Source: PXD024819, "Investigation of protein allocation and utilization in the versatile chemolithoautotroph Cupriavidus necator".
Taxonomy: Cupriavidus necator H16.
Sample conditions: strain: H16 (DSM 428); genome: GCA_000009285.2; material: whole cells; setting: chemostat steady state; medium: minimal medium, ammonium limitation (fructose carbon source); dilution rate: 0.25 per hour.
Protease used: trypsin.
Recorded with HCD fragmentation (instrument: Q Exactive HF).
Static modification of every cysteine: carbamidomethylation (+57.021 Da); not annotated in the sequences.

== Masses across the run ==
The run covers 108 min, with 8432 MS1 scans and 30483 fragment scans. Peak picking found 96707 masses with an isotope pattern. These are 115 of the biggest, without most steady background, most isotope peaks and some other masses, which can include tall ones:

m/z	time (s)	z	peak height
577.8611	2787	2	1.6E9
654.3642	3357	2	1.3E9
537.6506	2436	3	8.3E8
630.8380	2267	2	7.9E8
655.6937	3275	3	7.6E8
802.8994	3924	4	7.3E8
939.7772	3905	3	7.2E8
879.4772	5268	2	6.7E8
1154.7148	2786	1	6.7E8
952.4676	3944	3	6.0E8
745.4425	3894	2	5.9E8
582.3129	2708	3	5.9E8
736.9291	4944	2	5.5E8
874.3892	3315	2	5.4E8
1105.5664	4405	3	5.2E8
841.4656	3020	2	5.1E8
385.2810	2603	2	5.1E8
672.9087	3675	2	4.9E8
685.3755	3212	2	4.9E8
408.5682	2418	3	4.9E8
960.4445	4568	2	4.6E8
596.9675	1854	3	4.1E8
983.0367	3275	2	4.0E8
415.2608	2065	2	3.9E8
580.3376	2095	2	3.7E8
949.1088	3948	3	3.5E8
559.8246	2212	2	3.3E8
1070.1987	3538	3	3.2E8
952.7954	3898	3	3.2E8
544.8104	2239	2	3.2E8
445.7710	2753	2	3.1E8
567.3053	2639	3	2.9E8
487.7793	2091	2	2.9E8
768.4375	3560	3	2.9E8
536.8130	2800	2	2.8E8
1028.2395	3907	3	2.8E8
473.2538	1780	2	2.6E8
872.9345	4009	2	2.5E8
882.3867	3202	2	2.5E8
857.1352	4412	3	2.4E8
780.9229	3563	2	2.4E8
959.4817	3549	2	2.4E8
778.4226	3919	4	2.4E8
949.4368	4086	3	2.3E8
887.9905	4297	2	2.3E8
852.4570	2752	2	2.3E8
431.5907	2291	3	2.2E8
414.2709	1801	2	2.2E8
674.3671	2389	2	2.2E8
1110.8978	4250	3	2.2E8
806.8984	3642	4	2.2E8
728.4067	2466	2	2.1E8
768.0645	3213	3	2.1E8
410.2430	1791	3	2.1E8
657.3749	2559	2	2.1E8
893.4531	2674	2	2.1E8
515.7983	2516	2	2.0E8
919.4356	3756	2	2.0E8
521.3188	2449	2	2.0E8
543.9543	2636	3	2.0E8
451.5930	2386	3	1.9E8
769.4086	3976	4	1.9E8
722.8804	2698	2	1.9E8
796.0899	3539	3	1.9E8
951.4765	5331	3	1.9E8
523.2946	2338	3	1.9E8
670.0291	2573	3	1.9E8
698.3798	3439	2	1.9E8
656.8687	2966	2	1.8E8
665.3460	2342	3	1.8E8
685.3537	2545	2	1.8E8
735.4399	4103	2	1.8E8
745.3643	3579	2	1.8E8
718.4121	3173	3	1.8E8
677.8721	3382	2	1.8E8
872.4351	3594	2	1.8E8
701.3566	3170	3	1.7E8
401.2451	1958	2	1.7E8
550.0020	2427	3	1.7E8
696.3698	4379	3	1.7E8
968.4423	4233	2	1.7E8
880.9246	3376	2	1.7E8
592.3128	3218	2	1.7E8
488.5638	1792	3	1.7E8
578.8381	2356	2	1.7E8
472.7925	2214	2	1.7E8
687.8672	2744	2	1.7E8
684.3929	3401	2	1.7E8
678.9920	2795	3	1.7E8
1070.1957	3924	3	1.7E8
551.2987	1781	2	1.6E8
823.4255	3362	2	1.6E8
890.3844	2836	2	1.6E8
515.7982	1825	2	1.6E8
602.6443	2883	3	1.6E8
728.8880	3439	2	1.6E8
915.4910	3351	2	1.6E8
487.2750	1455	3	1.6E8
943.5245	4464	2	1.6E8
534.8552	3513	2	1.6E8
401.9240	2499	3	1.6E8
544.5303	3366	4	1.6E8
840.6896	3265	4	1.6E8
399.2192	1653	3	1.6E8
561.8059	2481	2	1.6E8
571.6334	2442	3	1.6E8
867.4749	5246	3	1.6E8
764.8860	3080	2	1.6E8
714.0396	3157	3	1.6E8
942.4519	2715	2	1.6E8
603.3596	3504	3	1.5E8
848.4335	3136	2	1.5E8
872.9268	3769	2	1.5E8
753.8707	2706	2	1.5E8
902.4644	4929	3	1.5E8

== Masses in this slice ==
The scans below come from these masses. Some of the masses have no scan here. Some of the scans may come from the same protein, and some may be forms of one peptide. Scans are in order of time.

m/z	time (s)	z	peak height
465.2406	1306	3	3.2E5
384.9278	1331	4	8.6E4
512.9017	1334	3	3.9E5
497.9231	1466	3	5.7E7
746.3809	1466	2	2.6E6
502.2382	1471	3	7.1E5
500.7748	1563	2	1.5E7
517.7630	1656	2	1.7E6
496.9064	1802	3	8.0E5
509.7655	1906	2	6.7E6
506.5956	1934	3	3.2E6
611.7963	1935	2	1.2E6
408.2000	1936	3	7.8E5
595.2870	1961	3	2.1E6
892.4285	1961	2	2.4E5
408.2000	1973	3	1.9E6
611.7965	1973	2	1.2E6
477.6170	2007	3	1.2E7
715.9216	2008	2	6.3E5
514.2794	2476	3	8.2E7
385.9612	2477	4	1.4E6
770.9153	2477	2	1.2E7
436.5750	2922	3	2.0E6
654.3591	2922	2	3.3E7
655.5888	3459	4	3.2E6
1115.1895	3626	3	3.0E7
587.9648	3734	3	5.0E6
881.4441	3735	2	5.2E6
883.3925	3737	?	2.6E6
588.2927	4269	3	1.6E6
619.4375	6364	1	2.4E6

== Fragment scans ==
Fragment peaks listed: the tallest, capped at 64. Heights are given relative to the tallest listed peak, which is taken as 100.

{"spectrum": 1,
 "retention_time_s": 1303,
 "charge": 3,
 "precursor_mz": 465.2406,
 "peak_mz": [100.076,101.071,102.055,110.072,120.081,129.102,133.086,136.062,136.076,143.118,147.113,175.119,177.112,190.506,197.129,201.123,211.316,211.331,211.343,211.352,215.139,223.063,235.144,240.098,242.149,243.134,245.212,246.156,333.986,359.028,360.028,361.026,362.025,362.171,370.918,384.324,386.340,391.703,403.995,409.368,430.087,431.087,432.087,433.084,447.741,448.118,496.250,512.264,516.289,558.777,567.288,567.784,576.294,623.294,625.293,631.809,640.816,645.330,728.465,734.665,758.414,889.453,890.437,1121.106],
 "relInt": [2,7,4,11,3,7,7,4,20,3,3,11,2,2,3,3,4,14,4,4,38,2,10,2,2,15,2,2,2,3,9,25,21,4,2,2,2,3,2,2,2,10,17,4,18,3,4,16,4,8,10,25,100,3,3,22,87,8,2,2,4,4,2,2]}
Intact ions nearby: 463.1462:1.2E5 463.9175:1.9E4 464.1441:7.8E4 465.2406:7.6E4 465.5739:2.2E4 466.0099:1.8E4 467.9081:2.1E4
Fragment annotation: imm. Q at 101.071 | imm. E at 102.055 | imm. Y at 136.076 | y1 at 175.119 | a2 at 215.139 | b2 at 243.134 | y2 at 246.156 | y7(2+) at 447.741 | y4 at 496.250 | y8(2+) at 512.264 | y9-H2O(2+) at 567.288 | y9-NH3(2+) at 567.784 | y9(2+) at 576.294 | y5 at 625.293 | y10-H2O(2+) at 631.809 | y10(2+) at 640.816
Leading candidate: LEQEIRESYAR, firm, 99%

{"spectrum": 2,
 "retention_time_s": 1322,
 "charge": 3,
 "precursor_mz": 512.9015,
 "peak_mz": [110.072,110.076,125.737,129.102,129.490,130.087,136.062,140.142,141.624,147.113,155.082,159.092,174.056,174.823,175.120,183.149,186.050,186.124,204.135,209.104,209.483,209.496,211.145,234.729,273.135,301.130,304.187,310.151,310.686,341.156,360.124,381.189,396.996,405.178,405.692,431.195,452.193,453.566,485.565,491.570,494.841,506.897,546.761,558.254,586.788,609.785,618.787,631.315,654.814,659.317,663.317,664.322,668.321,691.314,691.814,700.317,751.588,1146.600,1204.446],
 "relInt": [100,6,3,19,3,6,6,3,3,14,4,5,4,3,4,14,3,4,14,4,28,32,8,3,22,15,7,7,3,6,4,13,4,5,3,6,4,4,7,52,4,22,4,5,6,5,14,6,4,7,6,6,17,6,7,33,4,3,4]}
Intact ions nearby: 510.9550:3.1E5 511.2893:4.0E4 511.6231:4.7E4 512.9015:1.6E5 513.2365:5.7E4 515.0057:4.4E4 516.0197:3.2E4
Fragment annotation: imm. H at 110.072 | y1-H2O at 129.102 | y1-NH3 at 130.087 | y1 at 147.113 | imm. W at 159.092 | y2-H2O at 186.124 | y2 at 204.135 | a2 at 273.135 | b2 at 301.130 | PM[+15.9949]D internal at 360.124 | y3-NH3 at 405.178 | p-CH4SO(3+) at 491.570 | p-H2O(3+) at 506.897 | b9(2+) at 558.254 | y10-CH4SO(2+) at 586.788 | y10-H2O(2+) at 609.785 | y10(2+) at 618.787 | y5 at 664.322 | y11-CH4SO(2+) at 668.321 | y11-H2O(2+) at 691.314 | y11-NH3(2+) at 691.814 | y11(2+) at 700.317
Leading candidate: HYGRPM[+15.9949]DIEW[+31.9898]GK, good, 90%

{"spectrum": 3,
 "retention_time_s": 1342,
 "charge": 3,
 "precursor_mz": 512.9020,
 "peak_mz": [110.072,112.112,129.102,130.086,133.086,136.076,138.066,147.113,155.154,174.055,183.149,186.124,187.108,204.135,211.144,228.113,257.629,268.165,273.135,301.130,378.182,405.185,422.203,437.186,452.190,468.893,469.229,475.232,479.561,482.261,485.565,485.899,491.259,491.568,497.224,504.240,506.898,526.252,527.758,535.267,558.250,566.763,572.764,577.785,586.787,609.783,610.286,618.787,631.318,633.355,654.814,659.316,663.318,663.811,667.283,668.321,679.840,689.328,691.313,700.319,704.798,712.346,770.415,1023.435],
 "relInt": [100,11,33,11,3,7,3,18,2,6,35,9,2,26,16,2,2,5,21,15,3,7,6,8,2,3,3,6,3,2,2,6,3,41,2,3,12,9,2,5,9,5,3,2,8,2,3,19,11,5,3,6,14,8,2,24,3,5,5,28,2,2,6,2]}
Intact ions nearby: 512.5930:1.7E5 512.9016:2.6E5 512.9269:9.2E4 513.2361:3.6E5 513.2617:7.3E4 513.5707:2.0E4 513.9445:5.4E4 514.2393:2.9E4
The same precursor as scan 2 and at about the same time. Recurring here: that scan's b2, b9(2+), y1, y2, y10(2+) and y11(2+).
Fragment annotation: imm. H at 110.072 | y1-H2O at 129.102 | y1-NH3 at 130.086 | imm. Y at 136.076 | y1 at 147.113 | y2-H2O at 186.124 | y2-NH3 at 187.108 | y2 at 204.135 | b4(2+) at 257.629 | a2 at 273.135 | b2 at 301.130 | y3 at 422.203 | b7(2+) at 437.186 | p-CH4SO(3+) at 491.568 | b4-NH3 at 497.224 | p-H2O(3+) at 506.898 | b9(2+) at 558.250 | y10-CH4SO(2+) at 586.787 | y10-H2O(2+) at 609.783 | y10-H2O(2+) 13C at 610.286 | y10(2+) at 618.787 | b10(2+) at 667.283 | y11-CH4SO(2+) at 668.321 | y11-H2O(2+) at 691.313 | y11(2+) at 700.319 | y8 at 1023.435
Leading candidate: HYGRPM[+15.9949]DIEW[+31.9898]GK, good, 90%

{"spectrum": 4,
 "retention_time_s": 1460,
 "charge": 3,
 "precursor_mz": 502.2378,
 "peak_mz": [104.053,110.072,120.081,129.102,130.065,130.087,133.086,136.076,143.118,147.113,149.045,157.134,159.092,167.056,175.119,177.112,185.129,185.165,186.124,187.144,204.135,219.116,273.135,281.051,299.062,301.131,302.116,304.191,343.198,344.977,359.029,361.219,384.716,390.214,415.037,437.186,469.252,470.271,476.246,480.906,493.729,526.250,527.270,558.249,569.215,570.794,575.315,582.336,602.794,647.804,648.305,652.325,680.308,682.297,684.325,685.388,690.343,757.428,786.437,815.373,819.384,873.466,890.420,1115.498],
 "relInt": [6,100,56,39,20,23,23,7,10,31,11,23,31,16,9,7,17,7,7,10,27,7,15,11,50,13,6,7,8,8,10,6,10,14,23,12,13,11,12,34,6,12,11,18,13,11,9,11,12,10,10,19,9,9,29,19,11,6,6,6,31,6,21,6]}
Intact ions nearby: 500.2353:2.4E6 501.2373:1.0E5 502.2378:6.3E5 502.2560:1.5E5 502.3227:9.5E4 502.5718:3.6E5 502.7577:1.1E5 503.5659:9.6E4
Compared with scan 2, the neutral mass is about 31.99 Da lighter. The peaks in common include scan 2's b2, b9(2+), y1 and y2. Shifted by that mass, divided by the ion's charge: that scan's y10(2+) to 602.794, y11(2+) to 684.325.
Fragment annotation: imm. M at 104.053 | imm. H at 110.072 | y1-H2O at 129.102 | y1-NH3 at 130.087 | imm. Y at 136.076 | y1 at 147.113 | imm. W at 159.092 | y2-H2O at 186.124 | y2 at 204.135 | a2 at 273.135 | b2 at 301.131 | y3 at 390.214 | b7(2+) at 437.186 | p-CH4SO(3+) at 480.906 | b8(2+) at 493.729 | b9(2+) at 558.249 | y10-CH4SO(2+) at 570.794 | y10(2+) at 602.794 | y11-CH4SO(2+) at 652.325 | y11(2+) at 684.325 | b9 at 1115.498
Leading candidate: HYGRPM[+15.9949]DIEWGK, firm, 99%

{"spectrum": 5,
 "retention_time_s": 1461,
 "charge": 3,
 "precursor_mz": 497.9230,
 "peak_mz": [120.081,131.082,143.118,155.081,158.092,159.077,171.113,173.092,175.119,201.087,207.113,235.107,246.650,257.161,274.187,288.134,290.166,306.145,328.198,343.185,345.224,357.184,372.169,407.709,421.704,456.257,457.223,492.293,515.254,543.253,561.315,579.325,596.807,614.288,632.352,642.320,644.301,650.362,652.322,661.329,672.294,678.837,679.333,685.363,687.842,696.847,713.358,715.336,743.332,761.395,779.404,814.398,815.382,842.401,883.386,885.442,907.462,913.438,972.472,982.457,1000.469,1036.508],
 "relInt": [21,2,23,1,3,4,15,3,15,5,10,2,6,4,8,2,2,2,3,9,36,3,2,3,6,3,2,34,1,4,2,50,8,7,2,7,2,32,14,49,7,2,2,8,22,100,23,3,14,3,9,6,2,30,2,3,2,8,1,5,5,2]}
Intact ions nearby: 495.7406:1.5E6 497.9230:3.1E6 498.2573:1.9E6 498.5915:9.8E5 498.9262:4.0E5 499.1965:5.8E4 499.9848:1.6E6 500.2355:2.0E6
Fragment annotation: imm. F at 120.081 | AS-CO internal at 131.082 | a2 at 143.118 | y1-NH3 at 158.092 | AS internal at 159.077 | b2 at 171.113 | AE-CO internal at 173.092 | y1 at 175.119 | AE internal at 201.087 | SF-CO internal at 207.113 | SF internal at 235.107 | y4(2+) at 246.650 | y2-NH3 at 257.161 | y2 at 274.187 | ASF-H2O internal at 288.134 | y5(2+) at 290.166 | ASF internal at 306.145 | y3-NH3 at 328.198 | y3 at 345.224 | b7(2+) at 357.184 | b8(2+) at 421.704 | b4 at 456.257 | b9(2+) at 457.223 | y4 at 492.293 | y5-H2O at 561.315 | y5 at 579.325 | y11(2+) at 596.807 | y6-H2O at 632.352 | b6 at 642.320 | y6 at 650.362 | y12-H2O(2+) at 652.322 | y12(2+) at 661.329 | a7 at 685.363 | y13-H2O(2+) at 687.842 | y13(2+) at 696.847 | b7 at 713.358 | y7-H2O at 761.395 | y7 at 779.404 | b8 at 842.401 | a9 at 885.442 | y9 at 907.462 | b9 at 913.438 | a10 at 972.472 | b10-H2O at 982.457 | b10 at 1000.469 | y10 at 1036.508
Leading candidate: VAEREGAEASFAVR, firm, 99%

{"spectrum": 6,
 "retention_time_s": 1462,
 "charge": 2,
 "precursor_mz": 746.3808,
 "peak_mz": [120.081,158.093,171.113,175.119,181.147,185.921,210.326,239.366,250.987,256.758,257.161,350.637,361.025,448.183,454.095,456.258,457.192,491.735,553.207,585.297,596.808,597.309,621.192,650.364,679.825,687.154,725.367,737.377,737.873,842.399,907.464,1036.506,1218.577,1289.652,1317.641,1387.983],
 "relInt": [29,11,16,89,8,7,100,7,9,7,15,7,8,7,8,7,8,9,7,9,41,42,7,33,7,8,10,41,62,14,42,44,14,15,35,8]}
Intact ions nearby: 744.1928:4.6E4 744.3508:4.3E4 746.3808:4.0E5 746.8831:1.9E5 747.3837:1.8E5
The same neutral mass as scan 5, at another charge and at about the same time. Recurring here: scan 5's b2, b4, b8, y1, y6, y9, y10 and y11(2+).
Fragment annotation: imm. F at 120.081 | y1-NH3 at 158.093 | b2 at 171.113 | y1 at 175.119 | y2-NH3 at 257.161 | b4 at 456.258 | b10-H2O(2+) at 491.735 | b5 at 585.297 | y11(2+) at 596.808 | y11(2+) 13C at 597.309 | y6 at 650.364 | p-H2O(2+) at 737.377 | p-NH3(2+) at 737.873 | b8 at 842.399 | y9 at 907.464 | y10 at 1036.506 | b12 at 1218.577 | a13 at 1289.652 | b13 at 1317.641
Leading candidate: VAEREGAEASFAVR, firm, 99%

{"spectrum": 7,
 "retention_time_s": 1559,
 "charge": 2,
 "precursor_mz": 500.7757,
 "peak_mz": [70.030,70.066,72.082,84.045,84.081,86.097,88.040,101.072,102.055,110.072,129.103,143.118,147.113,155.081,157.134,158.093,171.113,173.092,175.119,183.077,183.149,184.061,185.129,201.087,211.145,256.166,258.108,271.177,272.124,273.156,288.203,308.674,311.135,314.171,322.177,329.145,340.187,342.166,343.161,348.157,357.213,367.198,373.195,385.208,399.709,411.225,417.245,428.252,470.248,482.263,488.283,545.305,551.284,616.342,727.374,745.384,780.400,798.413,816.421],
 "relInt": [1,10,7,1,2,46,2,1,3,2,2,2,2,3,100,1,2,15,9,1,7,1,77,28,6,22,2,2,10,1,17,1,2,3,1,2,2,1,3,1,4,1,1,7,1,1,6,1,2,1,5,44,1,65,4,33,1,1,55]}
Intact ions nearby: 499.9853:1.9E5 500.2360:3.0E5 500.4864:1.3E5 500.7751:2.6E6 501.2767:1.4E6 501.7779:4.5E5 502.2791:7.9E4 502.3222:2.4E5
Fragment annotation: imm. E-H2O at 84.045 | imm. L/I at 86.097 | imm. E at 102.055 | a2 at 157.134 | y1-NH3 at 158.093 | AE-CO internal at 173.092 | y1 at 175.119 | AE-H2O internal at 183.077 | b2 at 185.129 | AE internal at 201.087 | b3 at 256.166 | EAG internal at 258.108 | y2-NH3 at 271.177 | AEA internal at 272.124 | y5(2+) at 273.156 | y2 at 288.203 | y6(2+) at 308.674 | LAE internal at 314.171 | AEAG internal at 329.145 | a4 at 357.213 | b4-H2O at 367.198 | y7(2+) at 373.195 | b4 at 385.208 | y8-H2O(2+) at 399.709 | y3 at 417.245 | y4 at 488.283 | y5 at 545.305 | y6 at 616.342 | y7-H2O at 727.374 | y7 at 745.384 | y8-H2O at 798.413 | y8 at 816.421
Leading candidate: ALAEAGAEIR, firm, 99%

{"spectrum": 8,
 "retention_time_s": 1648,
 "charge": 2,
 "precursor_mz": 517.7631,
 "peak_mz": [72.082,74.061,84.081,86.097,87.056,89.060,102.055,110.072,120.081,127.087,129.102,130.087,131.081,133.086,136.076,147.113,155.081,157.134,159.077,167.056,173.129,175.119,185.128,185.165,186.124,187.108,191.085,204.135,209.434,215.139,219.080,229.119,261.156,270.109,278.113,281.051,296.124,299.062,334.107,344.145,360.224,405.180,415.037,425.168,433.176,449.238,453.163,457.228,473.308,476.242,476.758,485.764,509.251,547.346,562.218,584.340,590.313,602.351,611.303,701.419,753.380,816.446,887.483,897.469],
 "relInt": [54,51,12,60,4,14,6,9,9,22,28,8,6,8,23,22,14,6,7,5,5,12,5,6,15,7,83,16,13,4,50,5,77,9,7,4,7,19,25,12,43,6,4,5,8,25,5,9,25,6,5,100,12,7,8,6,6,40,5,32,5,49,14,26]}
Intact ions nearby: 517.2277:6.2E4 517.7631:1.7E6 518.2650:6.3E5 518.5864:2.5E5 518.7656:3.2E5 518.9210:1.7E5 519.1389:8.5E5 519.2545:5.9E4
Fragment annotation: imm. V at 72.082 | imm. K-NH3 at 84.081 | imm. L/I at 86.097 | imm. E at 102.055 | y1-H2O at 129.102 | y1-NH3 at 130.087 | y1 at 147.113 | b2-CH4SO at 155.081 | y2-H2O at 186.124 | y2-NH3 at 187.108 | a2 at 191.085 | y2 at 204.135 | b2 at 219.080 | VE internal at 229.119 | y3 at 261.156 | b3-CH4SO at 270.109 | b3 at 334.107 | DVE internal at 344.145 | y4 at 360.224 | a4 at 405.180 | b4 at 433.176 | DVEI internal at 457.228 | y5 at 473.308 | p-CH4SO(2+) at 485.764 | p-NH3(2+) at 509.251 | b5 at 562.218 | y6-H2O at 584.340 | y6 at 602.351 | b6-CH4SO at 611.303 | y7 at 701.419 | y8 at 816.446 | y9 at 887.483
Leading candidate: M[+15.9949]ADVEIVGGK, firm, 99%

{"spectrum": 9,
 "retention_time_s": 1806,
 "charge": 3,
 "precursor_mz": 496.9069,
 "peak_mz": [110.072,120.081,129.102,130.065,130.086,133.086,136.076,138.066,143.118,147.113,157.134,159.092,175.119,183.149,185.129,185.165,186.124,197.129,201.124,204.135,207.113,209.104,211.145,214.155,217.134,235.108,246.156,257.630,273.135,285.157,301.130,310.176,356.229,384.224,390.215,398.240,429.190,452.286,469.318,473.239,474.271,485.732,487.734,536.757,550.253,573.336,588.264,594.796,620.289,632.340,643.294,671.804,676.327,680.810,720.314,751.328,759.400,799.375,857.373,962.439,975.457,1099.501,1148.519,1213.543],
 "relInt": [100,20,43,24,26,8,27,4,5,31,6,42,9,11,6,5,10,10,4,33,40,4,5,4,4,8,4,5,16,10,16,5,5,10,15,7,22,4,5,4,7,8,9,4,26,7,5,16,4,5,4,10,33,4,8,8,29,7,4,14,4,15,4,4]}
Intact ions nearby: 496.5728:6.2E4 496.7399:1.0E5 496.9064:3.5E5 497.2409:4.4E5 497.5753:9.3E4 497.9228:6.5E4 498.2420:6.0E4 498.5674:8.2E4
Relative to scan 4, the neutral mass is about 15.99 Da lighter. Recurring here: scan 4's b2, y1, y2 and y3. Shifted by that mass, divided by the ion's charge: that scan's b7(2+) to 429.190, b8(2+) to 485.732, b9 to 1099.501, b9(2+) to 550.253, y10(2+) to 594.796.
Fragment annotation: imm. H at 110.072 | y1-H2O at 129.102 | y1-NH3 at 130.086 | imm. Y at 136.076 | y1 at 147.113 | imm. W at 159.092 | y2-H2O at 186.124 | y2 at 204.135 | b4(2+) at 257.630 | a2 at 273.135 | b2 at 301.130 | y3 at 390.215 | b7(2+) at 429.190 | b8(2+) at 485.732 | b9(2+) at 550.253 | y10(2+) at 594.796 | y5 at 632.340 | b10(2+) at 643.294 | b11(2+) at 671.804 | y11(2+) at 676.327 | b7 at 857.373 | y8 at 975.457 | b9 at 1099.501
Leading candidate: HYGRPMDIEWGK, firm, 99%

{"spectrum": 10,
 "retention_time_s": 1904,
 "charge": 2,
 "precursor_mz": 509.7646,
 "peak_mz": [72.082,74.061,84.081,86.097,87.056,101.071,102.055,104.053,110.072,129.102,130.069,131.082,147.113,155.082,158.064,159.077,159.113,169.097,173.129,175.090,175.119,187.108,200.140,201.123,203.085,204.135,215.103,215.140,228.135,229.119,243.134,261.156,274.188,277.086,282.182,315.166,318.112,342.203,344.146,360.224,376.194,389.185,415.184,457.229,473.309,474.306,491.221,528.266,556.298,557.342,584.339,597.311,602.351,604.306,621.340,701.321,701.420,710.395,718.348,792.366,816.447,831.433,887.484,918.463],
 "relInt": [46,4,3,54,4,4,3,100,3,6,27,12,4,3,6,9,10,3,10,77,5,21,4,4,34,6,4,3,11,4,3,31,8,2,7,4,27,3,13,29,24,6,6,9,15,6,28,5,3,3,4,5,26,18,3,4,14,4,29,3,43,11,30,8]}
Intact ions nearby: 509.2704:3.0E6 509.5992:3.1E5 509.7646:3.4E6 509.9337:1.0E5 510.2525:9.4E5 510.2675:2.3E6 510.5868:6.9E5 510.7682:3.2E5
Compared with scan 8, this peptide measures about 16.00 Da lighter. The peaks in common include that scan's y2, y3, y4, y5, y6, y7, y8 and y9. Shifted by that mass: scan 8's b2 to 203.085, b3 to 318.112.
Fragment annotation: imm. V at 72.082 | imm. K-NH3 at 84.081 | imm. L/I at 86.097 | imm. E at 102.055 | imm. M at 104.053 | y1-H2O at 129.102 | y1 at 147.113 | a2 at 175.090 | y2-NH3 at 187.108 | VE-CO internal at 201.123 | b2 at 203.085 | y2 at 204.135 | DV internal at 215.103 | EI-CO internal at 215.140 | VE internal at 229.119 | EI internal at 243.134 | y3 at 261.156 | b3 at 318.112 | VEI internal at 342.203 | DVE internal at 344.146 | y4 at 360.224 | ADVE internal at 415.184 | DVEI internal at 457.229 | y5 at 473.309 | y6-H2O at 584.339 | y6 at 602.351 | y7 at 701.420 | y8 at 816.447 | y9 at 887.484
Leading candidate: MADVEIVGGK, firm, 99%

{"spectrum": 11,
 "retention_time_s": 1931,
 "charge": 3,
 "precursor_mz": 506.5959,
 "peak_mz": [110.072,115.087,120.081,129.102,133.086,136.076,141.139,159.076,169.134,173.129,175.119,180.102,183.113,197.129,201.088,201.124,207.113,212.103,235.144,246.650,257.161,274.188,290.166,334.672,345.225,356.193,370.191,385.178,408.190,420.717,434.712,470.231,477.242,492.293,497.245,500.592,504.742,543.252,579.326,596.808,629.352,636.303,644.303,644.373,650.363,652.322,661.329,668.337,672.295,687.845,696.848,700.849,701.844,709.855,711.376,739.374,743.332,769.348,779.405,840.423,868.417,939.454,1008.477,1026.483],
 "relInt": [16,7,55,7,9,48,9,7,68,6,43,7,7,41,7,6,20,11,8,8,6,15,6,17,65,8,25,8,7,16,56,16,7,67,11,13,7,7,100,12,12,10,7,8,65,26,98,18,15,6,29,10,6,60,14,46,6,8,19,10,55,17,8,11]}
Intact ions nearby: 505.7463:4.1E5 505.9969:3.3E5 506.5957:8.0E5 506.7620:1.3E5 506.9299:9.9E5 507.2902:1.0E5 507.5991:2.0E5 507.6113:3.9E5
Compared with scan 5, the neutral mass is about 26.02 Da heavier. Shared peaks include that scan's y4(2+), y5, y5(2+), y6, y7, y11(2+), y12(2+) and y13(2+). Moved by the same mass, divided by the ion's charge: that scan's b2 to 197.129, b6 to 668.337, b7 to 739.374, b7(2+) to 370.191, b8 to 868.417.
Fragment annotation: imm. F at 120.081 | AS internal at 159.076 | a2 at 169.134 | y1 at 175.119 | b2 at 197.129 | AE internal at 201.088 | y4(2+) at 246.650 | y2-NH3 at 257.161 | y2 at 274.188 | y5(2+) at 290.166 | b6(2+) at 334.672 | y3 at 345.225 | b7(2+) at 370.191 | b8(2+) at 434.712 | b9(2+) at 470.231 | y4 at 492.293 | p-H2O(3+) at 500.592 | b10-H2O(2+) at 504.742 | y5 at 579.326 | y11(2+) at 596.808 | y6 at 650.363 | y12-H2O(2+) at 652.322 | y12(2+) at 661.329 | b6 at 668.337 | y13-H2O(2+) at 687.845 | y13(2+) at 696.848 | a7 at 711.376 | b7 at 739.374 | y7 at 779.405 | a8 at 840.423 | b8 at 868.417 | b9 at 939.454 | b10-H2O at 1008.477 | b10 at 1026.483
Leading candidate: [+26.0157]-VAEREGAEASFAVR, tentative, 60%

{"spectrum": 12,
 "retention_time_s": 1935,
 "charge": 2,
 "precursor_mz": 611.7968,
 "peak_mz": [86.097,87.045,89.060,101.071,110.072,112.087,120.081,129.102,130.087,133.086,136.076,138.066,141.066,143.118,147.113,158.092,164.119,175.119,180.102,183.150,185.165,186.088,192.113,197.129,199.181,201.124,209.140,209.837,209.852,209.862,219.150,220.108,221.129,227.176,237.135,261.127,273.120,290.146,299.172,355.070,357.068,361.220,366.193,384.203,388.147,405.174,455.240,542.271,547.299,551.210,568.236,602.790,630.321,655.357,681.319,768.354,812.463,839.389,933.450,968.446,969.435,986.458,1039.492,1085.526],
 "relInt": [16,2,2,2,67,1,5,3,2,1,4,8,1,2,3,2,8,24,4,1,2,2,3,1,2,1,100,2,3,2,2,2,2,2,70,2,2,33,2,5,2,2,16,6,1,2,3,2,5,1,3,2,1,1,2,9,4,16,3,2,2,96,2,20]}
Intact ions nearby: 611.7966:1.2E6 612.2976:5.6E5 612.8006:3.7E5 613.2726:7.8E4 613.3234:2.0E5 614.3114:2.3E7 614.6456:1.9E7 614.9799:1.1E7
Fragment annotation: imm. L/I at 86.097 | imm. H at 110.072 | imm. R-NH3 at 112.087 | imm. F at 120.081 | imm. Y at 136.076 | y1-NH3 at 158.092 | y1 at 175.119 | SL internal at 201.124 | a2 at 209.140 | b2 at 237.135 | y2-NH3 at 273.120 | y2 at 290.146 | b3-H2O at 366.193 | b3 at 384.203 | y3-NH3 at 388.147 | y3 at 405.174 | b4 at 455.240 | b5 at 542.271 | y4-NH3 at 551.210 | y4 at 568.236 | p-H2O(2+) at 602.790 | b6 at 655.357 | y5 at 681.319 | y6 at 768.354 | y7 at 839.389 | b8 at 933.450 | y8-H2O at 968.446 | y8-NH3 at 969.435 | y8 at 986.458 | y9 at 1085.526
Leading candidate: HVFASLYN[+0.9840]DR, firm, 99%

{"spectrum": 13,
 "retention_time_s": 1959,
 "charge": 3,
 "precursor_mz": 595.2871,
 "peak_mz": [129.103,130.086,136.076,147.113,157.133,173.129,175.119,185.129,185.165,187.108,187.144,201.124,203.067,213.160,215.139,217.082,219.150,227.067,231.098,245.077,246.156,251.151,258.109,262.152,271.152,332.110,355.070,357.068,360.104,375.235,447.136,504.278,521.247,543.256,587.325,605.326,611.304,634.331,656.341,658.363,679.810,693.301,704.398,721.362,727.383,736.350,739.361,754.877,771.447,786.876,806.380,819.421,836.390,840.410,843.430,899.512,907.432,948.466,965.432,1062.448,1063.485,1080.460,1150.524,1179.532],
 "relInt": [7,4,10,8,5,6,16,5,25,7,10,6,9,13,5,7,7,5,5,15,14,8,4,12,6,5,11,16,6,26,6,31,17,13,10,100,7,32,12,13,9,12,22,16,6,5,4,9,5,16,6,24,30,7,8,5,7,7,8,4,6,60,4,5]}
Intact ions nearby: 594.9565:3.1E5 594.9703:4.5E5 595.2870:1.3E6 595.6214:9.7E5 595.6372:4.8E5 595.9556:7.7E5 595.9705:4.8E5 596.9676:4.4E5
Fragment annotation: imm. Y at 136.076 | SI-CO internal at 173.129 | y1 at 175.119 | SI internal at 201.124 | SD internal at 203.067 | DE-CO internal at 217.082 | DE-H2O internal at 227.067 | TE internal at 231.098 | DE internal at 245.077 | y2 at 262.152 | b2 at 271.152 | SDE internal at 332.110 | DED internal at 360.104 | y3 at 375.235 | SDED internal at 447.136 | y4 at 504.278 | b4 at 521.247 | y5 at 605.326 | b5 at 634.331 | y6 at 704.398 | b6 at 721.362 | y7 at 819.421 | b7 at 836.390 | y8 at 948.466 | b8 at 965.432 | b9-H2O at 1062.448 | y9 at 1063.485 | b9 at 1080.460 | y10 at 1150.524 | b10 at 1179.532
Leading candidate: NRYSISDEDVTELSR, firm, 99%

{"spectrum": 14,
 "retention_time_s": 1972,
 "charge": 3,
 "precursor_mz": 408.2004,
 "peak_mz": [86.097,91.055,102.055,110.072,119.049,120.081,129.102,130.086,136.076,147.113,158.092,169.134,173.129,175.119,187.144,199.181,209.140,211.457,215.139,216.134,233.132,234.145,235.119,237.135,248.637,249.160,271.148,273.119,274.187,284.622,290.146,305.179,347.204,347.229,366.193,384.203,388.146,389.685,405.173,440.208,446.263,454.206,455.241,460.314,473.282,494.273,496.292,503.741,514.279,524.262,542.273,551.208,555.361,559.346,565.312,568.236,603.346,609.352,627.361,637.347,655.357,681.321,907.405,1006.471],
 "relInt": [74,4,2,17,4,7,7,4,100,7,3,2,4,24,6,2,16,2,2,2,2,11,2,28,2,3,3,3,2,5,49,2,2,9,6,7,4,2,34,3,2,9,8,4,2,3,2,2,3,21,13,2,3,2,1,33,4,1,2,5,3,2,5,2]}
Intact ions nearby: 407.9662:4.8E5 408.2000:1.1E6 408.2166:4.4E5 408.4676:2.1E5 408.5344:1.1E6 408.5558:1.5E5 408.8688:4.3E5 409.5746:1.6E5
The same neutral mass as scan 12, at another charge. Recurring here: scan 12's b4, b5, b6, y1, y2, y3, y4 and y5.
Fragment annotation: imm. L/I at 86.097 | imm. H at 110.072 | imm. F at 120.081 | imm. Y at 136.076 | y1-NH3 at 158.092 | y1 at 175.119 | a2 at 209.140 | b2 at 237.135 | y2-NH3 at 273.119 | y4(2+) at 284.622 | y2 at 290.146 | b3-H2O at 366.193 | b3 at 384.203 | y3-NH3 at 388.146 | y3 at 405.173 | b4 at 455.241 | a5 at 514.279 | b5-H2O at 524.262 | b5 at 542.273 | y4-NH3 at 551.208 | y4 at 568.236 | a6 at 627.361 | b6-H2O at 637.347 | b6 at 655.357 | y5 at 681.321
Leading candidate: HVFASLYN[+0.9840]DR, firm, 99%

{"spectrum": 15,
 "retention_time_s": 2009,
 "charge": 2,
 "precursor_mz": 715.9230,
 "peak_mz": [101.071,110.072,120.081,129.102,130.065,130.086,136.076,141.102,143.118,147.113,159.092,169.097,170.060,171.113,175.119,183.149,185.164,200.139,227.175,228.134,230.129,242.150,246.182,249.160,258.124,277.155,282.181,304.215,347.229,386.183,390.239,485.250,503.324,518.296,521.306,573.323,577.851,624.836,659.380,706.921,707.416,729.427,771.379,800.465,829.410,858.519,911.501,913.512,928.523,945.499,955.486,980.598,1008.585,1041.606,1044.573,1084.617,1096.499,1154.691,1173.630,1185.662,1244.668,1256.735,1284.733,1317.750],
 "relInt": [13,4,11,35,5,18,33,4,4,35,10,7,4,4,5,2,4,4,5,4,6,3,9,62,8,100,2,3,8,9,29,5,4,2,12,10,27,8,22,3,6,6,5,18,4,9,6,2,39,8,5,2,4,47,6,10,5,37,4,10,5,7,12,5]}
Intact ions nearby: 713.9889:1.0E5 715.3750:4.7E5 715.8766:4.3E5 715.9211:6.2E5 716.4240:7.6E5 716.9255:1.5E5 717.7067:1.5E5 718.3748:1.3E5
Fragment annotation: imm. Q at 101.071 | y1-H2O at 129.102 | y1-NH3 at 130.086 | imm. Y at 136.076 | y1 at 147.113 | IL internal at 227.175 | LQ internal at 242.150 | y2 at 246.182 | a2 at 249.160 | b2 at 277.155 | y3 at 347.229 | b3 at 390.239 | b4 at 503.324 | YILQ internal at 518.296 | y9(2+) at 521.306 | y5 at 573.323 | y10(2+) at 577.851 | y11(2+) at 659.380 | p-H2O(2+) at 706.921 | p-NH3(2+) at 707.416 | y6 at 729.427 | y7 at 800.465 | b7 at 858.519 | y8-NH3 at 911.501 | y8 at 928.523 | y9 at 1041.606 | b9 at 1084.617 | y10 at 1154.691 | b10 at 1185.662 | a11 at 1256.735 | b11 at 1284.733 | y11 at 1317.750
Leading candidate: IYILQARPETVK, firm, 99%
Likely interfering peptide: WAQVVQQSGAKID, charge 2, m/z 715.38; its peaks: b2 at 258.124 | b3 at 386.183 | b4 at 485.250 | y9 at 945.499 | y10 at 1044.573

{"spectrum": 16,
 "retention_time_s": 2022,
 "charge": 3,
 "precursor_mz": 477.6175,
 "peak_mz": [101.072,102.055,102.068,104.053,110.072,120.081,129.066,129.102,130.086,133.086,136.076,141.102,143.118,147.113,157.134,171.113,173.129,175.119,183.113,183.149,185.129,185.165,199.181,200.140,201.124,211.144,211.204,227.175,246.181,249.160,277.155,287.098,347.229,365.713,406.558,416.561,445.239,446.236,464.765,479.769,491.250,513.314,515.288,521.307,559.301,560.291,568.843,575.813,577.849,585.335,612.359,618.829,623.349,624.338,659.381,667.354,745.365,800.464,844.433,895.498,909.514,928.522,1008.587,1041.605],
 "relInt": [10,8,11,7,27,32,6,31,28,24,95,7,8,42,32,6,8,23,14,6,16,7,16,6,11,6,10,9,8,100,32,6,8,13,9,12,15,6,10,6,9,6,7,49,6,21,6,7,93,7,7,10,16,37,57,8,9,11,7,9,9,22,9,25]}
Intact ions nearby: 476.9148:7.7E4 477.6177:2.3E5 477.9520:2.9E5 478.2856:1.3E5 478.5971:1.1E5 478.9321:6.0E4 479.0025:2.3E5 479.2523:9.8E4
The same neutral mass as scan 15, in a different charge state and at about the same time. Recurring here: that scan's y2, y3, y7, y8, y9, y9(2+), y10(2+) and y11(2+).
Fragment annotation: imm. Q at 101.072 | imm. E at 102.055 | y1-H2O at 129.102 | y1-NH3 at 130.086 | imm. Y at 136.076 | y1 at 147.113 | TV-CO internal at 173.129 | TV-H2O internal at 183.113 | IL-CO internal at 199.181 | TV internal at 201.124 | IL internal at 227.175 | y2 at 246.181 | a2 at 249.160 | b2 at 277.155 | y3 at 347.229 | y8(2+) at 464.765 | y9(2+) at 521.307 | y10-H2O(2+) at 568.843 | y10(2+) at 577.849 | y11(2+) at 659.381 | y7 at 800.464 | y8 at 928.522 | y9 at 1041.605
Leading candidate: IYILQARPETVK, firm, 99%

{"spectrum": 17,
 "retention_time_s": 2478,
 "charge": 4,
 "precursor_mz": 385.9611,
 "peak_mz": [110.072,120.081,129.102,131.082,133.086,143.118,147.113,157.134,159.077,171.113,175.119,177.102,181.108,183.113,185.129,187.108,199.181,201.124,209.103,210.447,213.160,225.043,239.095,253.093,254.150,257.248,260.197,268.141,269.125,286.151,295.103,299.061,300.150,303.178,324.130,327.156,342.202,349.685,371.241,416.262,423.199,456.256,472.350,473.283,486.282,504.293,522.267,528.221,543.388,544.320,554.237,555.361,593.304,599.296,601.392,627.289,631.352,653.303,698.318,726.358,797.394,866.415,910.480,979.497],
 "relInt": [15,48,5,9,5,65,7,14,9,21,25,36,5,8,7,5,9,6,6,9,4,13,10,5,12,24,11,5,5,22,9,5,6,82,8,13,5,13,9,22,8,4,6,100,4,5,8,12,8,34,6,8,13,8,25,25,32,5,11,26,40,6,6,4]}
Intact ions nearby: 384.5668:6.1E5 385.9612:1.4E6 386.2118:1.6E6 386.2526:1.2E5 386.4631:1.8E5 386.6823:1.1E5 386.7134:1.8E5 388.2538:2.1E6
Fragment annotation: imm. H at 110.072 | imm. F at 120.081 | SA-CO internal at 131.082 | VA-CO internal at 143.118 | AL-CO internal at 157.134 | SA internal at 159.077 | VA internal at 171.113 | y1 at 175.119 | a2 at 177.102 | AH-CO internal at 181.108 | LS-H2O internal at 183.113 | AL internal at 185.129 | LS internal at 201.124 | AH internal at 209.103 | HD internal at 253.093 | y2-NH3 at 286.151 | y2 at 303.178 | AHD internal at 324.130 | y3 at 416.262 | AHDV internal at 423.199 | y4-NH3 at 456.256 | y4 at 473.283 | b5 at 528.221 | y5 at 544.320 | a6 at 599.296 | b6 at 627.289 | y6 at 631.352 | b7 at 726.358 | b8 at 797.394 | b9 at 910.480 | b10-H2O at 979.497
Leading candidate: GFAHDVVALSAGIQR, firm, 99%

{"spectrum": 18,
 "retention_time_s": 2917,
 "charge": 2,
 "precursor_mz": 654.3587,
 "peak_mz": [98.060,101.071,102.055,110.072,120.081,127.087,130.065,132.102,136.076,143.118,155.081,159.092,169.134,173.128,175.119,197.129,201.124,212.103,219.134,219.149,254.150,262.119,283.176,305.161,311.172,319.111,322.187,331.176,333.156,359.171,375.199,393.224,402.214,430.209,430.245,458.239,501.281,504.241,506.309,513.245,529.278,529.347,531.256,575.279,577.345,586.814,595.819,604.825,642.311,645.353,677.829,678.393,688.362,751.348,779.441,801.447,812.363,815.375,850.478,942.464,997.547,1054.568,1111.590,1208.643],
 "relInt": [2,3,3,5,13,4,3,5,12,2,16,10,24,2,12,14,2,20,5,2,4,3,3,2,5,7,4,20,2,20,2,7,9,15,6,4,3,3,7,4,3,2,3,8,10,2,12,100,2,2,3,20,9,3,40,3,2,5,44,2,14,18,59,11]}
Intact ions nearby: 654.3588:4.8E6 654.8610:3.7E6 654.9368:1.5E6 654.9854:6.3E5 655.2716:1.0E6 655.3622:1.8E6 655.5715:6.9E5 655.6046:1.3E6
Fragment annotation: imm. F at 120.081 | PG-CO internal at 127.087 | PG internal at 155.081 | a2 at 169.134 | y1 at 175.119 | b2 at 197.129 | PGG internal at 212.103 | b3 at 254.150 | GGF internal at 262.119 | a4 at 283.176 | y2-NH3 at 305.161 | b4 at 311.172 | y2 at 322.187 | GGFA internal at 333.156 | PGGF internal at 359.171 | y3 at 393.224 | PGGFA internal at 430.209 | a5 at 430.245 | b5 at 458.239 | a6 at 501.281 | y4 at 506.309 | b6 at 529.278 | PGGFAT internal at 531.256 | y5 at 577.345 | y12-H2O(2+) at 595.819 | y12(2+) at 604.825 | p-H2O(2+) at 645.353 | y6 at 678.393 | y7 at 779.441 | y8 at 850.478 | y9 at 997.547 | y10 at 1054.568 | y11 at 1111.590 | y12 at 1208.643
Leading candidate: VPGGFATTALAFR, firm, 99%

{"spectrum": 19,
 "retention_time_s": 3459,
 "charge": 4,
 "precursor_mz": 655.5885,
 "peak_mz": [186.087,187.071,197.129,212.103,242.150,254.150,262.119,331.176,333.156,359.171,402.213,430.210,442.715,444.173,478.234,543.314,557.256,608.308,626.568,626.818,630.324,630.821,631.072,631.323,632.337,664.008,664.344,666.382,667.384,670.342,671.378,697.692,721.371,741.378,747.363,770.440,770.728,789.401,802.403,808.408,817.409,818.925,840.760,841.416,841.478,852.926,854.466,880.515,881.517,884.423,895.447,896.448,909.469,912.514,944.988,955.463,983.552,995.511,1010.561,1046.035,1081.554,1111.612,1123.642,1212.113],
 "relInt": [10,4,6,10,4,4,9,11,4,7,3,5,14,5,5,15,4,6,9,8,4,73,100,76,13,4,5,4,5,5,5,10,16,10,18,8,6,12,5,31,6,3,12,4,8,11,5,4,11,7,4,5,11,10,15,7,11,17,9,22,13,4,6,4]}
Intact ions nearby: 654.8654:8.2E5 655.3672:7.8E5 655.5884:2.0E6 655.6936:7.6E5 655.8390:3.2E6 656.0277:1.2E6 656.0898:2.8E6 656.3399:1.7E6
Fragment annotation: b2 at 197.129 | PGG internal at 212.103 | b3 at 254.150 | GGF internal at 262.119 | GGFA internal at 333.156 | PGGF internal at 359.171 | PGGFA internal at 430.210 | y7(2+) at 442.715 | y8(2+) at 478.234 | y10(2+) at 608.308 | b7 at 630.324 | y23(4+) at 630.821 | y23(4+) 13C at 631.072 | y23(4+) 13C2 at 631.323 | y5 at 632.337 | y17(3+) at 664.008 | y17(3+) 13C at 664.344 | y18(3+) at 697.692 | y19(3+) at 721.371 | y6 at 747.363 | y21(3+) at 789.401 | b9 at 802.403 | y22(3+) at 808.408 | y13(2+) at 817.409 | y23(3+) at 840.760 | y14(2+) at 852.926 | y7 at 884.423 | y15(2+) at 909.469 | y16(2+) at 944.988 | y8 at 955.463 | y17(2+) at 995.511 | y18(2+) at 1046.035 | y19(2+) at 1081.554 | y22(2+) at 1212.113
Leading candidate: VPGGFATTALAFRDFLAHN[+0.9840]NLTER, firm, 98%

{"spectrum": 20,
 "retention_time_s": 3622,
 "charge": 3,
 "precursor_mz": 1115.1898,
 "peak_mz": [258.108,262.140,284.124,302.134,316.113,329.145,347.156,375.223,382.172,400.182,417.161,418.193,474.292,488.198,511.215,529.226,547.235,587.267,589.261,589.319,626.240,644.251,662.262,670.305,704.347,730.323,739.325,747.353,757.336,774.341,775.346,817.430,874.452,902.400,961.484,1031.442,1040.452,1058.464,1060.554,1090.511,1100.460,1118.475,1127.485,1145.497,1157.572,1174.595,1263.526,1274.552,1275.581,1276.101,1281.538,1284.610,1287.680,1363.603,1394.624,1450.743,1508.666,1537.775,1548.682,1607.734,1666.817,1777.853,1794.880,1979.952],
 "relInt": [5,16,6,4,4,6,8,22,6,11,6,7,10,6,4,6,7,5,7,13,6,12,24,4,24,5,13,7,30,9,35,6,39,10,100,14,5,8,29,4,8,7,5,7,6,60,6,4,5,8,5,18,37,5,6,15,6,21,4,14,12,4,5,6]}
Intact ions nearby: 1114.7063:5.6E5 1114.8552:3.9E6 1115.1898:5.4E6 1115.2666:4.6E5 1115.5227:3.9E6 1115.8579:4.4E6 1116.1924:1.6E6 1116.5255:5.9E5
Fragment annotation: QE internal at 258.108 | y2 at 262.140 | PDA internal at 284.124 | TAE internal at 302.134 | AED internal at 316.113 | b4-H2O at 329.145 | b4 at 347.156 | y3 at 375.223 | b5-H2O at 400.182 | TAED internal at 417.161 | b5 at 418.193 | y4 at 474.292 | b6-H2O at 529.226 | b6 at 547.235 | PDASFA internal at 589.261 | y5 at 589.319 | b7-H2O at 644.251 | b7 at 662.262 | y6 at 704.347 | a8 at 747.353 | b8-H2O at 757.336 | b8 at 775.346 | y7 at 817.430 | y8 at 874.452 | y9 at 961.484 | b11-H2O at 1040.452 | b11 at 1058.464 | y10 at 1060.554 | b12-H2O at 1127.485 | b12 at 1145.497 | y11-NH3 at 1157.572 | y11 at 1174.595 | b13-H2O at 1274.552 | y24-NH3(2+) at 1276.101 | y24(2+) at 1284.610 | y12 at 1287.680 | b14 at 1363.603 | y13 at 1450.743 | y14 at 1537.775 | b16 at 1548.682 | y15 at 1666.817 | y16-NH3 at 1777.853 | y16 at 1794.880 | y18 at 1979.952
Leading candidate: SSATAEDLPDASFAGQQESYLNVSGIDDVLDK with an M+1 precursor, firm, 99%

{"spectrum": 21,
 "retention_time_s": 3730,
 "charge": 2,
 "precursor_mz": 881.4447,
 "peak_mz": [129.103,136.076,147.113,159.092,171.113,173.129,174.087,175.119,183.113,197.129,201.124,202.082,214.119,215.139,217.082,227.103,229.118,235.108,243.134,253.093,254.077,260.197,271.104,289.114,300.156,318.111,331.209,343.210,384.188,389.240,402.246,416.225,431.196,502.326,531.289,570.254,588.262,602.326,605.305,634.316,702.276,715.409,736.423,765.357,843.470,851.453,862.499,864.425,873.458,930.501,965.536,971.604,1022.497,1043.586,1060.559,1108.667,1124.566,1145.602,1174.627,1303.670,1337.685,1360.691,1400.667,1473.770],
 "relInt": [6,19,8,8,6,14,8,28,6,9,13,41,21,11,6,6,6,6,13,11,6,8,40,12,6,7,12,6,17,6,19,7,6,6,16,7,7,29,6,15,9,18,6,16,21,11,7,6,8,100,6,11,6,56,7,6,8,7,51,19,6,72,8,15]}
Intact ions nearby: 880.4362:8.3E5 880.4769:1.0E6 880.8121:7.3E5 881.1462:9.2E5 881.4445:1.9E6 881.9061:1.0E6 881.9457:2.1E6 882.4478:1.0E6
Fragment annotation: LG internal at 171.113 | SL-CO internal at 173.129 | a2 at 174.087 | y1 at 175.119 | SL-H2O internal at 183.113 | SL internal at 201.124 | b2 at 202.082 | b3-H2O at 271.104 | b3 at 289.114 | LGE internal at 300.156 | GEM internal at 318.111 | y3 at 331.209 | b4-H2O at 384.188 | y4 at 402.246 | LGEM internal at 431.196 | y5 at 531.289 | b6-H2O at 570.254 | b6 at 588.262 | y6 at 602.326 | b7-NH3 at 702.276 | y7 at 715.409 | y8 at 843.470 | y9 at 930.501 | y10 at 1043.586 | y11 at 1174.627 | y12 at 1303.670 | y13 at 1360.691 | y14 at 1473.770
Leading candidate: NSSLGEMISQLAEAGVR, firm, 99%

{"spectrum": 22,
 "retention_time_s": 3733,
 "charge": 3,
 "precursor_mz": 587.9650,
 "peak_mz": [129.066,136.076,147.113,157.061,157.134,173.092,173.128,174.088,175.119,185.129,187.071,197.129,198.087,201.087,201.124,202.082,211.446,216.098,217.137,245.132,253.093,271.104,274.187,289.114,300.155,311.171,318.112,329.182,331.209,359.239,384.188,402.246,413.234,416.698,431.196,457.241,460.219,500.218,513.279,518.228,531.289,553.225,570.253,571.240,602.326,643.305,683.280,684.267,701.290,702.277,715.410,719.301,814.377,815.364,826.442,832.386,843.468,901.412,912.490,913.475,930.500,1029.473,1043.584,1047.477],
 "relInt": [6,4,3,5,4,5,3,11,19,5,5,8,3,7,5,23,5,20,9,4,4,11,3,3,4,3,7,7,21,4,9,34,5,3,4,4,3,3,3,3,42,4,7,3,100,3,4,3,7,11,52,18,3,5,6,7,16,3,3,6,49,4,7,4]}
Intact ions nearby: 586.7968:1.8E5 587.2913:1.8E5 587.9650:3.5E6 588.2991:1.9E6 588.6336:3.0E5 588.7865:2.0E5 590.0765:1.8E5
Same neutral mass as scan 21, at another charge and at about the same time. Shared peaks include that scan's y3, y4, y5, y6, y7, y8, y9 and y10.
Fragment annotation: AG internal at 129.066 | LA-CO internal at 157.134 | AE-CO internal at 173.092 | SL-CO internal at 173.128 | a2 at 174.088 | y1 at 175.119 | LA internal at 185.129 | GE internal at 187.071 | SQ-H2O internal at 198.087 | AE internal at 201.087 | SL internal at 201.124 | b2 at 202.082 | SQ internal at 216.098 | MI-CO internal at 217.137 | MI internal at 245.132 | b3-H2O at 271.104 | y2 at 274.187 | b3 at 289.114 | LGE internal at 300.155 | ISQ-H2O internal at 311.171 | GEM internal at 318.112 | ISQ internal at 329.182 | y3 at 331.209 | b4-H2O at 384.188 | y4 at 402.246 | y8-H2O(2+) at 413.234 | LGEM internal at 431.196 | y9-NH3(2+) at 457.241 | MISQ internal at 460.219 | y5-H2O at 513.279 | y5 at 531.289 | b6-H2O at 570.253 | b6-NH3 at 571.240 | y6 at 602.326 | b7-H2O at 701.290 | b7-NH3 at 702.277 | y7 at 715.410 | b7 at 719.301 | b8-H2O at 814.377 | b8-NH3 at 815.364 | y8-NH3 at 826.442 | b8 at 832.386 | y8 at 843.468 | b9-H2O at 901.412 | y9-H2O at 912.490 | y9-NH3 at 913.475 | y9 at 930.500 | b10-H2O at 1029.473 | y10 at 1043.584 | b10 at 1047.477
Leading candidate: NSSLGEMISQLAEAGVR, firm, 99%

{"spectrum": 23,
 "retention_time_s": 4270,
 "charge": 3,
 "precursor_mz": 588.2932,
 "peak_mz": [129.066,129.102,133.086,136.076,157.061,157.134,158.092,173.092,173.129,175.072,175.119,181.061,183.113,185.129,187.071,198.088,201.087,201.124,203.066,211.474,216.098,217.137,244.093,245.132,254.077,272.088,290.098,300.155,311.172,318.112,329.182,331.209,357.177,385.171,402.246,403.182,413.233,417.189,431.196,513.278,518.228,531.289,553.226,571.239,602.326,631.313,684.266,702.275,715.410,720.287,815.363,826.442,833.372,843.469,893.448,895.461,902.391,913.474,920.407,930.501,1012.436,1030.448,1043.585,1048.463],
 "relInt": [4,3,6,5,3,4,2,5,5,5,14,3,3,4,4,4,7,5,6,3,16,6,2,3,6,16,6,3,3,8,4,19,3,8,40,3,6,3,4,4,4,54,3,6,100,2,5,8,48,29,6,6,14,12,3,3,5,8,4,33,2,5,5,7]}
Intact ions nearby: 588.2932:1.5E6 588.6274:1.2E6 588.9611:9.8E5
Fragment annotation: AG internal at 129.066 | LA-CO internal at 157.134 | y1-NH3 at 158.092 | AQ[+0.9840]-CO internal at 173.092 | SL-CO internal at 173.129 | a2 at 175.072 | y1 at 175.119 | SL-H2O internal at 183.113 | LA internal at 185.129 | GE internal at 187.071 | SQ-H2O internal at 198.088 | AQ[+0.9840] internal at 201.087 | SL internal at 201.124 | b2 at 203.066 | SQ internal at 216.098 | MI-CO internal at 217.137 | MI internal at 245.132 | b3-H2O at 272.088 | b3 at 290.098 | LGE internal at 300.155 | ISQ-H2O internal at 311.172 | GEM internal at 318.112 | ISQ internal at 329.182 | y3 at 331.209 | Q[+0.9840]AGV internal at 357.177 | b4-H2O at 385.171 | y4 at 402.246 | b4 at 403.182 | LGEM internal at 431.196 | y5 at 531.289 | b6-H2O at 571.239 | y6 at 602.326 | b7-H2O at 702.275 | y7 at 715.410 | b7 at 720.287 | b8-H2O at 815.363 | y8-NH3 at 826.442 | b8 at 833.372 | y8 at 843.469 | b9-H2O at 902.391 | y9-NH3 at 913.474 | b9 at 920.407 | y9 at 930.501 | b10-H2O at 1030.448 | y10 at 1043.585 | b10 at 1048.463
Leading candidate: N[+0.9840]SSLGEMISQLAQ[+0.9840]AGVR, firm, 99%

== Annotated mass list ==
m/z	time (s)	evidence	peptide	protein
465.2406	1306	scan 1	LEQEIRESYAR	ppsA
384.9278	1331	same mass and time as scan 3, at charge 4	HYGRPM[+15.9949]DIEW[+31.9898]GK	ppsA
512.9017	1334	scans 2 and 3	HYGRPM[+15.9949]DIEW[+31.9898]GK	ppsA
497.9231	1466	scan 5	VAEREGAEASFAVR	ppsA
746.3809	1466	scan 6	VAEREGAEASFAVR	ppsA
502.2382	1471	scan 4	HYGRPM[+15.9949]DIEWGK	ppsA
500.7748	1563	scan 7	ALAEAGAEIR	ppsA
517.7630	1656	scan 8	M[+15.9949]ADVEIVGGK	ppsA
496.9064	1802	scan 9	HYGRPMDIEWGK	ppsA
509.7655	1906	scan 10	MADVEIVGGK	ppsA
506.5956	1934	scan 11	[+26.0157]-VAEREGAEASFAVR (uncertain)	ppsA, if the peptide is right
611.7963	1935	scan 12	HVFASLYN[+0.9840]DR	ppsA
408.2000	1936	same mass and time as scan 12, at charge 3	HVFASLYN[+0.9840]DR	ppsA
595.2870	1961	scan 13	NRYSISDEDVTELSR	ppsA
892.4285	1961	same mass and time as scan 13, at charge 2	NRYSISDEDVTELSR	ppsA
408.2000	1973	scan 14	HVFASLYN[+0.9840]DR	ppsA
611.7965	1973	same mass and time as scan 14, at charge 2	HVFASLYN[+0.9840]DR	ppsA
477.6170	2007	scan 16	IYILQARPETVK	ppsA
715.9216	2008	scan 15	IYILQARPETVK	ppsA
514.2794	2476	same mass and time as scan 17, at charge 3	GFAHDVVALSAGIQR	ppsA
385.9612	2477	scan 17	GFAHDVVALSAGIQR	ppsA
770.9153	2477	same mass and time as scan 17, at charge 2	GFAHDVVALSAGIQR	ppsA
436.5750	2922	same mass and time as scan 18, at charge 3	VPGGFATTALAFR	ppsA
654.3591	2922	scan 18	VPGGFATTALAFR	ppsA
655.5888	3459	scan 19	VPGGFATTALAFRDFLAHN[+0.9840]NLTER	ppsA
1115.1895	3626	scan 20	SSATAEDLPDASFAGQQESYLNVSGIDDVLDK with an M+1 precursor	ppsA
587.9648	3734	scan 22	NSSLGEMISQLAEAGVR	ppsA
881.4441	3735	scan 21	NSSLGEMISQLAEAGVR	ppsA
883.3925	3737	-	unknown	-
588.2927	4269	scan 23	N[+0.9840]SSLGEMISQLAQ[+0.9840]AGVR	a variant or close relative of ppsA
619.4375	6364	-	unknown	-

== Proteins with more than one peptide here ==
- Scans 1, 2, 3, 4, 5, 6, 7, 8, 9, 10, 12, 13, 14, 15, 16, 17, 18, 19, 20, 21, 22 and 23: 14 peptides of Phosphoenolpyruvate synthase (ppsA, Q0KA33) or of its close relatives. Scan 11 may belong here too.